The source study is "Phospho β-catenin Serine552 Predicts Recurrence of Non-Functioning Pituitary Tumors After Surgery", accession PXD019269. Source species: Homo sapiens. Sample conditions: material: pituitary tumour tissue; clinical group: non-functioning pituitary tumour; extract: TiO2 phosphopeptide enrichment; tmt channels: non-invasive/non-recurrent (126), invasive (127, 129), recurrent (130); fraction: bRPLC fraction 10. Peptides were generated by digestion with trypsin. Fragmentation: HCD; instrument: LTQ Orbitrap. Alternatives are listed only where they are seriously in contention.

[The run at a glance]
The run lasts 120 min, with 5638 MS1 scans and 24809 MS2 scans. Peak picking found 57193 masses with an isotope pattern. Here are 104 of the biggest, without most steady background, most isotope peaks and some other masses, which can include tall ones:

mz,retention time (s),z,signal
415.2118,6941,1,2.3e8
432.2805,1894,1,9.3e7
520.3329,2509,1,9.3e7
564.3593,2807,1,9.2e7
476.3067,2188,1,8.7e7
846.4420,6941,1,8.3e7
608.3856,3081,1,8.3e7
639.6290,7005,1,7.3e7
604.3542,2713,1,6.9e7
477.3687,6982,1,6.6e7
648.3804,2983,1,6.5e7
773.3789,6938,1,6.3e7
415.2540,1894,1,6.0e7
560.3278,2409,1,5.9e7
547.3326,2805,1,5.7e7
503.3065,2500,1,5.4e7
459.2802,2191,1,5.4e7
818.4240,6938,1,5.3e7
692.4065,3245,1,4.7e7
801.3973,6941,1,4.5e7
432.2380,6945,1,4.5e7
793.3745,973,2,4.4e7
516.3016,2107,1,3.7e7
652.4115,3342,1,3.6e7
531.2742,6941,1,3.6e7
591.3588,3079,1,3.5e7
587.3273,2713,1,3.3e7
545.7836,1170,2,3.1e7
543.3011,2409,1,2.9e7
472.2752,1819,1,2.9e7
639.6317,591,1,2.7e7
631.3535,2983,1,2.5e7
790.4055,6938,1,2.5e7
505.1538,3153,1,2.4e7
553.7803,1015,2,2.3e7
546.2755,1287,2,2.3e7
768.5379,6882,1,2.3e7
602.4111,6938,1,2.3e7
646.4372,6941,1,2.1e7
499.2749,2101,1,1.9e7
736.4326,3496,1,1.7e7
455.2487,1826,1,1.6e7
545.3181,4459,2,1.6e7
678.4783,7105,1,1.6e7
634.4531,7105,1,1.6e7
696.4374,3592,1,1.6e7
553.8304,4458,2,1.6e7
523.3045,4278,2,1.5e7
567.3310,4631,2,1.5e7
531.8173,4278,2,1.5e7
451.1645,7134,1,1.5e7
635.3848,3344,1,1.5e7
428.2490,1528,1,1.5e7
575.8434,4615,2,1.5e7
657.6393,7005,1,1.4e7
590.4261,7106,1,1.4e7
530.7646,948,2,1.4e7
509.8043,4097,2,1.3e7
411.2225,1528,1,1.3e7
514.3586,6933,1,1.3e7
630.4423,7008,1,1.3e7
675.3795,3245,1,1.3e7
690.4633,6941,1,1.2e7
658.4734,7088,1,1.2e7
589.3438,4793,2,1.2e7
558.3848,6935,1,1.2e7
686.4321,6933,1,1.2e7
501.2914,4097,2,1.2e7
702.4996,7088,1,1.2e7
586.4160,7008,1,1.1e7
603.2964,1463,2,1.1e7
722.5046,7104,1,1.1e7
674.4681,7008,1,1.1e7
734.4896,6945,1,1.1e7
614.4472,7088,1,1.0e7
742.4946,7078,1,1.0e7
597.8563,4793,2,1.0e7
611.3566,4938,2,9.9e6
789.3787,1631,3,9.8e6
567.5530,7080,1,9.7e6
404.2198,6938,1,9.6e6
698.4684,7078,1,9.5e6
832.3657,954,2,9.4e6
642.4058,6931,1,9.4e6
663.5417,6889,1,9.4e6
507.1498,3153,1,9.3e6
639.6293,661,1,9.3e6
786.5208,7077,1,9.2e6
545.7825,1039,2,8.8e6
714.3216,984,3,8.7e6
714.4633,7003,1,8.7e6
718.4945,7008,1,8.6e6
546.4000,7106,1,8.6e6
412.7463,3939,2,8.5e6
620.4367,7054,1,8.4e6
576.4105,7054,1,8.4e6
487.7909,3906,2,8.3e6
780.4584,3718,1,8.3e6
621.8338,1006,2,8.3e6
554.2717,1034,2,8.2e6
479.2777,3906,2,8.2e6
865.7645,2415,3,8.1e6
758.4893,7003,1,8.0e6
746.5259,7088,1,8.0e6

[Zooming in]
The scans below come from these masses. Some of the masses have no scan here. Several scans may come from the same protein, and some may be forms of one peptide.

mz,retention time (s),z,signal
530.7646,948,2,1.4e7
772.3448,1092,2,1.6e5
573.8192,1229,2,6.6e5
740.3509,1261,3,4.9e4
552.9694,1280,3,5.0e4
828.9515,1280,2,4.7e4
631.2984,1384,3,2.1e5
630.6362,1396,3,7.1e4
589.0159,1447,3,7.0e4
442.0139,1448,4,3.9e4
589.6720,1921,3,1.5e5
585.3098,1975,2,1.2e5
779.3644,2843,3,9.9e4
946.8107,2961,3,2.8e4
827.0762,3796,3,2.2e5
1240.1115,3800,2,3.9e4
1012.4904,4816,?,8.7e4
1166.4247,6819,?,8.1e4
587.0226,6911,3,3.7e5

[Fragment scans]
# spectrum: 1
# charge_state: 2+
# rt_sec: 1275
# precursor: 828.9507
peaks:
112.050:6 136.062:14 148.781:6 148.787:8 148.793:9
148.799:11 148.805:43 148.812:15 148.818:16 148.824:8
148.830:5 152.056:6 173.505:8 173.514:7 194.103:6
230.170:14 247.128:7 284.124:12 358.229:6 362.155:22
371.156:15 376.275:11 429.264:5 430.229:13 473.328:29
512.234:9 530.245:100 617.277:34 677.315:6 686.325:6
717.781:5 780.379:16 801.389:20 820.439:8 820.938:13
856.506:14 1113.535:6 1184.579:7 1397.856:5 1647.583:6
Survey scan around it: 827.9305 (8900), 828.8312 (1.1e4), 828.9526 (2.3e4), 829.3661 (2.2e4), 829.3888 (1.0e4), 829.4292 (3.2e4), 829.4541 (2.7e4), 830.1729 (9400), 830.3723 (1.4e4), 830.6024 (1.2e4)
Assigned peaks: cleaved tag 230.170, b1 358.229, y1 376.275, b2 429.264, y2 473.328, b5 801.389, p-NH3^2 820.439, p-NH3^2+i 820.938, y6 856.506, b8 1113.535, b9 1184.579
Possible identities:
1. (tmt)-QAENEPQSAPK(tmt)	0.99

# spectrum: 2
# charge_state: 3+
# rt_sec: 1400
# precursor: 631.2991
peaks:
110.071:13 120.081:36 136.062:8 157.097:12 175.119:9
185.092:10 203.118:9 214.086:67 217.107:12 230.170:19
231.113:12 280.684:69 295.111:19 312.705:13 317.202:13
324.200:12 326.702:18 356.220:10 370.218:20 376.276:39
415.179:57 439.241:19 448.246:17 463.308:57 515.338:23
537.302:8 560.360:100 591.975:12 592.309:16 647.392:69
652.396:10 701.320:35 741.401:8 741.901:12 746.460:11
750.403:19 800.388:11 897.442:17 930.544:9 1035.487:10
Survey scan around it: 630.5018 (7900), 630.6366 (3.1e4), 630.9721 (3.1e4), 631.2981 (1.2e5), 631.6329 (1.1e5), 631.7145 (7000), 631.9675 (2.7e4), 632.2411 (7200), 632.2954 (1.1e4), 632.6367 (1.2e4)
Assigned peaks: imm H 110.071, y1 175.119, cleaved tag 230.170, b4^2 326.702, b5^2 370.218, b7-H3PO4^2 448.246, b3 515.338, b4 652.396, y7 701.320, y8 800.388, y9 897.442
Possible identities:
1. (tmt)-VVSHSSS(ph)PVGGPEGER with an M+2 precursor	0.50
2. (tmt)-VVSHSS(ph)SPVGGPEGER with an M+2 precursor	0.15

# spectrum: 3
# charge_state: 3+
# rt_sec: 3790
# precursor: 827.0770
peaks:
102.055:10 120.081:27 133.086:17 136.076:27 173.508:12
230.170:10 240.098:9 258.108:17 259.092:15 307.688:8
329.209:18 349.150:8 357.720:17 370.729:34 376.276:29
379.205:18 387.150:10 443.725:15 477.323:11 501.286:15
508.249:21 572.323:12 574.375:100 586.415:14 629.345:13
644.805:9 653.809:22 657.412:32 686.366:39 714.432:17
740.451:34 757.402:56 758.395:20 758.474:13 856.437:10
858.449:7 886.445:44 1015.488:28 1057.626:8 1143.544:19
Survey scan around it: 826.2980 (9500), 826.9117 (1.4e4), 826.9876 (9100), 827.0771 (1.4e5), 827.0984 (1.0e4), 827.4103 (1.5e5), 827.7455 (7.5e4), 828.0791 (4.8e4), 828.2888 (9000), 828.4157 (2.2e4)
Assigned peaks: imm E 102.055, imm F 120.081, imm Y 136.076, cleaved tag 230.170, int(EQ-H2O) 240.098, int(EQ) 258.108, int(EE) 259.092, y4-H3PO4^2 329.209, int(QYG) 349.150, y1 376.276, int(EEQ) 387.150, y2 477.323, b3 501.286, b4 572.323, y3 574.375, b5 629.345, y4-H3PO4 657.412, b6 686.366, b7 757.402, y5 856.437, a8 858.449, b8 886.445, b9 1015.488, b10 1143.544
Possible identities:
1. (tmt)-AAEAGGAEEQYGFLTT(ph)PTK(tmt)	0.98

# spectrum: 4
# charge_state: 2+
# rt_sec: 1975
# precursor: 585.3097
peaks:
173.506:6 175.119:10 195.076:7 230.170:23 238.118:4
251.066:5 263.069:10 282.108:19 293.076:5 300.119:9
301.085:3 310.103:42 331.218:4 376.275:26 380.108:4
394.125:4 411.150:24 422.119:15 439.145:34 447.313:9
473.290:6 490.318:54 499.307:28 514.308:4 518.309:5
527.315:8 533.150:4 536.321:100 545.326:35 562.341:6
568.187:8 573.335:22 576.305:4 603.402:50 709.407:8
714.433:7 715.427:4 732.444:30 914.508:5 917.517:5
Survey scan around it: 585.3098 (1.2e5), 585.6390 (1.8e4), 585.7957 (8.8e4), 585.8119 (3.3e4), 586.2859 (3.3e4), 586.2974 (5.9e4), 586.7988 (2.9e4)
Assigned peaks: y1 175.119, cleaved tag 230.170, b1 331.218, b3-H3PO4 499.307, p-H3PO4^2 536.321, y5 573.335, p-H2O^2 576.305
Possible identities:
1. (tmt)-TVS(ph)PSTIR	0.50

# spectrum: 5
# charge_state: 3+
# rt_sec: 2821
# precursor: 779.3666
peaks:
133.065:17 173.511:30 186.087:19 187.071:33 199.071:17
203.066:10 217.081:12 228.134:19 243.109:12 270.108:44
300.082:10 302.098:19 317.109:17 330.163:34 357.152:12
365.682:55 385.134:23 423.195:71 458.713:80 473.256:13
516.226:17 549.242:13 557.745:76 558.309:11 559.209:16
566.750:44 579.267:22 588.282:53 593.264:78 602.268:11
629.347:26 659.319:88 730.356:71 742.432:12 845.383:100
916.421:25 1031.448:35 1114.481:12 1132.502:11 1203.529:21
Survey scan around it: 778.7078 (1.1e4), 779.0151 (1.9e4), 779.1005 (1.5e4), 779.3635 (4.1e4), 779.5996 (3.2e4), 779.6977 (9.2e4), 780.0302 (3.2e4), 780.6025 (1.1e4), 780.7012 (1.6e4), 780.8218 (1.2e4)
Assigned peaks: b2 473.256, b7^2 549.242, b3 588.282, b5 845.383
Possible identities:
1. (tmt)-ENDQEHDESDNEVMGK(tmt) with an M+2 precursor	0.25

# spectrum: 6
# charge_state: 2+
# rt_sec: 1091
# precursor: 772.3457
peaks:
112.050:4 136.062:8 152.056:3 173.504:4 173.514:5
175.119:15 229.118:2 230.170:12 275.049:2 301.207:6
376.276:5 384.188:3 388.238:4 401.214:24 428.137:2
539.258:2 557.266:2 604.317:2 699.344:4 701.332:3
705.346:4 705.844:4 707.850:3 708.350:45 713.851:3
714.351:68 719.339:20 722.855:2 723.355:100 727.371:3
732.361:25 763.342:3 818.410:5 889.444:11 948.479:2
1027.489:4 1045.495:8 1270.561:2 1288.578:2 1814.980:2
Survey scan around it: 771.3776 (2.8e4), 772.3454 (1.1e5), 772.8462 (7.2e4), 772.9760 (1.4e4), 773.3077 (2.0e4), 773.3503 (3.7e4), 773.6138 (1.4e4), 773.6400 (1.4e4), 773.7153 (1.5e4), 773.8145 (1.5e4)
Assigned peaks: y1 175.119, cleaved tag 230.170, b1 301.207, y3-NH3 384.188, b2 388.238, y3 401.214, y5-H3PO4 557.266, b4 604.317, b5-H2O 701.332, b5 719.339, p-H3PO4^2 723.355, y7-H3PO4 727.371, p-H2O^2 763.342, b6 818.410, b7 889.444, b9-H3PO4 1045.495
Possible identities:
1. (tmt)-ASSEDVASS(ph)PER	0.90
2. (tmt)-ASSEDVAS(ph)SPER	0.10

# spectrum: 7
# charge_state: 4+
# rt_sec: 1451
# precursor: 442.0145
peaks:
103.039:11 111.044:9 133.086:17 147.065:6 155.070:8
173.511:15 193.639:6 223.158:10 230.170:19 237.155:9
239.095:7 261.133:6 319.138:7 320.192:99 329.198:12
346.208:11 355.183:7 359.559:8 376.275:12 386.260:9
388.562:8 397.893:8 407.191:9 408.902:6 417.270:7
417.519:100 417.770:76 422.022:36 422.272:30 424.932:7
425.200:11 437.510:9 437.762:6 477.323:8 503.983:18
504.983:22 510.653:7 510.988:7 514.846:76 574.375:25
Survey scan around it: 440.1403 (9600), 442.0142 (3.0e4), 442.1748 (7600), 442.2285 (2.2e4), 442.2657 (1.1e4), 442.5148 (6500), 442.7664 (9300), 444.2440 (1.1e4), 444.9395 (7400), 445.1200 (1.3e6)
Assigned peaks: b1^2 193.639, cleaved tag 230.170, b2^2 237.155, b4-H3PO4^2 320.192, y1 376.275, b6^3 397.893, p-H3PO4^4 417.519, p-H3PO4^4+i 417.770, p-H2O^4 437.510, p-NH3^4 437.762, y2 477.323, y5^2 514.846, y3 574.375
Possible identities:
1. (tmt)-RSPS(ph)PK(tmt)PTK(tmt)	0.95

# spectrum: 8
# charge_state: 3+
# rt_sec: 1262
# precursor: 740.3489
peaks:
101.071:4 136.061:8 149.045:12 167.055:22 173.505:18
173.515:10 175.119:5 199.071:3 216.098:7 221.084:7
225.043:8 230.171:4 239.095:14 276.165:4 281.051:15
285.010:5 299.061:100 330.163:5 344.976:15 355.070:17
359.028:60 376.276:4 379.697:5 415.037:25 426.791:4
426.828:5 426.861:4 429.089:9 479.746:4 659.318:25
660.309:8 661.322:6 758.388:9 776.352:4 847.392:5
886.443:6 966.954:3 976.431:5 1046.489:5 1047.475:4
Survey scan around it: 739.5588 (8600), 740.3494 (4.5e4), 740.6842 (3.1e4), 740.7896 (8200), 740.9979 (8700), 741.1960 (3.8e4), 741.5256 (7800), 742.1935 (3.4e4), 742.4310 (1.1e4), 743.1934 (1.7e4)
Assigned peaks: imm Q 101.071, y1 175.119, cleaved tag 230.171, y2 276.165, b4 659.318, y5 661.322, b5 758.388, y6 776.352, y7 847.392, b6 886.443, y8 976.431, y9 1047.475
Possible identities:
1. (tmt)-DAQDVQASQAEADQQQ(deam)TR	0.40
2. (tmt)-DAQDVQASQAEADQ(deam)QQTR	0.30
3. (tmt)-DAQDVQASQAEADQQ(deam)QTR	0.30

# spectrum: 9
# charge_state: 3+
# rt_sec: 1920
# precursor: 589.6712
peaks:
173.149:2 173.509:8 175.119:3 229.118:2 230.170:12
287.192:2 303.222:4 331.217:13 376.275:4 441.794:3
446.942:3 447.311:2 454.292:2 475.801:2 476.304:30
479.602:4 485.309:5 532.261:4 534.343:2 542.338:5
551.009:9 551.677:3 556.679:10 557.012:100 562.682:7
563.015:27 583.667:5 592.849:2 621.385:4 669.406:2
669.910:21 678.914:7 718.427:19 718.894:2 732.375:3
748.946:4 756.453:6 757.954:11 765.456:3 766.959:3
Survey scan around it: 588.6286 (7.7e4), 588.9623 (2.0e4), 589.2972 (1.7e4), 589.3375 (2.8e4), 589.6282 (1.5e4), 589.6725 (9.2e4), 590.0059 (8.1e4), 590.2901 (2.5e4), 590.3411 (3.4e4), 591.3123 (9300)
Assigned peaks: cleaved tag 230.170, a1 303.222, b1 331.217, y1 376.275, b4^2 441.794, y2 447.311, b5-H3PO4^2 476.304, y9^3 479.602, y3 534.343, p-H3PO4^3 557.012, p-H2O^3 583.667, y9-H3PO4^2 669.910, y5 718.427, y9^2 718.894
Possible identities:
1. (tmt)-TPPK(tmt)S(ph)PSSAK(tmt)	0.98

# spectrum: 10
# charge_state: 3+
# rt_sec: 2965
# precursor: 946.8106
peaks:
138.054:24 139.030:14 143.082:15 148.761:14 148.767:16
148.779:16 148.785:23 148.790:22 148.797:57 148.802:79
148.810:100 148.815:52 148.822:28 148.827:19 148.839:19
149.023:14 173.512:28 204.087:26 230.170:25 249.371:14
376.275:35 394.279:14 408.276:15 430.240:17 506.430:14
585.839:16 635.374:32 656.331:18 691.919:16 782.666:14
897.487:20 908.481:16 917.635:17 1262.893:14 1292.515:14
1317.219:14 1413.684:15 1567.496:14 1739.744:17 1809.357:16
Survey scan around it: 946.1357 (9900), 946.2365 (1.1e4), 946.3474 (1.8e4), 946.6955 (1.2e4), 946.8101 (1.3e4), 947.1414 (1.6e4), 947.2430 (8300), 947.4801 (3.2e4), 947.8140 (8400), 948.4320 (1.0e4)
Assigned peaks: cleaved tag 230.170, b3^2 408.276, y4 430.240, b6^2 585.839, b7^2 635.374, y6 656.331, b8^2 691.919
Possible identities:
1. (tmt)-EK(tmt)VEPEVLSTDTQTS(ph)PEPGTR	0.45
2. (tmt)-EK(tmt)VEPEVLSTDT(ph)QTSPEPGTR	0.05
3. (tmt)-EK(tmt)VEPEVLSTDTQT(ph)SPEPGTR	0.05

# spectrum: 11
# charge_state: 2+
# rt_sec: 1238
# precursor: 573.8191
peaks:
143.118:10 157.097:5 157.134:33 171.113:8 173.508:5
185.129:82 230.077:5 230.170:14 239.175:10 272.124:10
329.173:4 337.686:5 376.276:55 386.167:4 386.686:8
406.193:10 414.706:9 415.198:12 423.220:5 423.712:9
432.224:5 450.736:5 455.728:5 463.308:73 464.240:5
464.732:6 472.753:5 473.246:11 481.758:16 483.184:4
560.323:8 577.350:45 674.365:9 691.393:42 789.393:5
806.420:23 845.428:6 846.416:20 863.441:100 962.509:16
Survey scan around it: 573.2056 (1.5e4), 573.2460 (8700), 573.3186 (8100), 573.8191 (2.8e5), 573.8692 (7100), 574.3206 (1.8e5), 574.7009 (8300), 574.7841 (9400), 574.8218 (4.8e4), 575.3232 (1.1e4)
Assigned peaks: int(AV-CO) 143.118, int(VG) 157.097, a2 157.134, int(AV) 171.113, b2 185.129, int(DN) 230.077, cleaved tag 230.170, int(VGD) 272.124, y4-NH3^2 337.686, y1 376.276, int(VGDN) 386.167, y6-H2O^2 423.220, y6-NH3^2 423.712, y6^2 432.224, y2 463.308, y7-H2O^2 472.753, y7-NH3^2 473.246, y7^2 481.758, y3-NH3 560.323, y3 577.350, y4-NH3 674.365, y4 691.393, y5-NH3 789.393, y5 806.420, y6-H2O 845.428, y6-NH3 846.416, y6 863.441, y7 962.509
Possible identities:
1. LAVGDNNSK(tmt)	0.99

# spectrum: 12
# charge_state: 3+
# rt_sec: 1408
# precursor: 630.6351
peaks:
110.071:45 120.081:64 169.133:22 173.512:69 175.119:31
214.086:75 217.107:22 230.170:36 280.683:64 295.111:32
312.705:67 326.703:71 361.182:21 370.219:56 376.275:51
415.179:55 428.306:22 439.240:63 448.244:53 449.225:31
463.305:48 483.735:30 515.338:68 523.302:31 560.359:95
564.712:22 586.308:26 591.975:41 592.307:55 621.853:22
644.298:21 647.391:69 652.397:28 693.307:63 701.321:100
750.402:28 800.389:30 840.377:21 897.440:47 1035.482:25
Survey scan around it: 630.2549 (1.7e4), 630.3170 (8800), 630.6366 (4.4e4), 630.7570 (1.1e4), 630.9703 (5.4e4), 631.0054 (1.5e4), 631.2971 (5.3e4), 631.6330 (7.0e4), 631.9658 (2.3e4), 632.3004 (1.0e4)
Assigned peaks: imm H 110.071, y1 175.119, cleaved tag 230.170, b4^2 326.703, y3 361.182, b5^2 370.219, b2 428.306, b7-H3PO4^2 448.244, y9^2 449.225, y10-H3PO4^2 483.735, b3 515.338, y6 644.298, b4 652.397, y7 701.321, y8 800.389, y9 897.440
Possible identities:
1. (tmt)-VVSHSSS(ph)PVGGPEGER	0.95

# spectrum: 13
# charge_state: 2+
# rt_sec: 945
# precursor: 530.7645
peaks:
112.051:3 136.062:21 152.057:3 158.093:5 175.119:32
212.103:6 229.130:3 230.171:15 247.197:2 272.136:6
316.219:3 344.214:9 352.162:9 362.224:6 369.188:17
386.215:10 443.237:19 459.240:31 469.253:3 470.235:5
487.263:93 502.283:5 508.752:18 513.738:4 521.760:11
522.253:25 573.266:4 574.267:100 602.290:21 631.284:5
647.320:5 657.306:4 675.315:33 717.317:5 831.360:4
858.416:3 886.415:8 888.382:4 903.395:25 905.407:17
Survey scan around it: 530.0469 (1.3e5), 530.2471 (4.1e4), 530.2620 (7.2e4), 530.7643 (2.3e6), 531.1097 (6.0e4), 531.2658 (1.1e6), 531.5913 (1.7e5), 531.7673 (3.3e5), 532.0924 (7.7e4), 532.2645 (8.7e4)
Assigned peaks: y1-NH3 158.093, y1 175.119, int(PN) 212.103, cleaved tag 230.171, y2-NH3 272.136, a1 316.219, b1 344.214, y3-NH3 369.188, y3 386.215, b2 459.240, y4-H2O 469.253, y4-NH3 470.235, y4 487.263, p-H2O^2 521.760, p-NH3^2 522.253, b3 574.267, y5 602.290, a4 647.320, b4-H2O 657.306, b4 675.315, y6 717.317, a6 858.416, b6 886.415
Possible identities:
1. (tmt)-NDDTPNR	0.95

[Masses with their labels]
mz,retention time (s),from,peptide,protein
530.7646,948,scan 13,(tmt)-NDDTPNR,SCG2
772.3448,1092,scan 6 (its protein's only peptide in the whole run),(tmt)-ASSEDVASS(ph)PER (site uncertain),LRMDA (rests on one peptide)
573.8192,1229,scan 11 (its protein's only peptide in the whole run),LAVGDNNSK(tmt),IQGAP1 (rests on one peptide)
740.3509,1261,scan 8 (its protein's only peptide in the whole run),(tmt)-DAQDVQASQAEADQQQ(deam)TR (site uncertain),RRBP1 (rests on one peptide)
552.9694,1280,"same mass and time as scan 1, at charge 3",(tmt)-QAENEPQSAPK(tmt),SCG2
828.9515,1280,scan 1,(tmt)-QAENEPQSAPK(tmt),SCG2
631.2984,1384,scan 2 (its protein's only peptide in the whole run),(tmt)-VVSHSSS(ph)PVGGPEGER with an M+2 precursor (only a guess),"GPRIN3, if the peptide is right (rests on one peptide)"
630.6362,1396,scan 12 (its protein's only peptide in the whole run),(tmt)-VVSHSSS(ph)PVGGPEGER,GPRIN3 (rests on one peptide)
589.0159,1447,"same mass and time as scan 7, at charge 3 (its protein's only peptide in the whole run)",(tmt)-RSPS(ph)PK(tmt)PTK(tmt),RNPS1 (rests on one peptide)
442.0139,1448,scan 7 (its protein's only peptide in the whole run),(tmt)-RSPS(ph)PK(tmt)PTK(tmt),RNPS1 (rests on one peptide)
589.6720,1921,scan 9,(tmt)-TPPK(tmt)S(ph)PSSAK(tmt),MAPT
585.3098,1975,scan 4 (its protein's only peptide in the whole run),(tmt)-TVS(ph)PSTIR (only a guess),"VCPIP1, if the peptide is right (rests on one peptide)"
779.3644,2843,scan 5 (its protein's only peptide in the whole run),(tmt)-ENDQEHDESDNEVMGK(tmt) with an M+2 precursor (only a guess),"OSBPL8, if the peptide is right (rests on one peptide)"
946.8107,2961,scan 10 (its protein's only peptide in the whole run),(tmt)-EK(tmt)VEPEVLSTDTQTS(ph)PEPGTR (only a guess),"KDM5A, if the peptide is right (rests on one peptide)"
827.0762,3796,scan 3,(tmt)-AAEAGGAEEQYGFLTT(ph)PTK(tmt),MAP1B
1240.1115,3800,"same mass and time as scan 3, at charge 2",(tmt)-AAEAGGAEEQYGFLTT(ph)PTK(tmt),MAP1B
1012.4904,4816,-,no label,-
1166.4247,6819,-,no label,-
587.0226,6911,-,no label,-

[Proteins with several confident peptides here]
- Scans 1 and 13: 2 peptides of Secretogranin-2 (SCG2, P13521). These scans cover residues 120-130 and 576-582 of its 617 residues.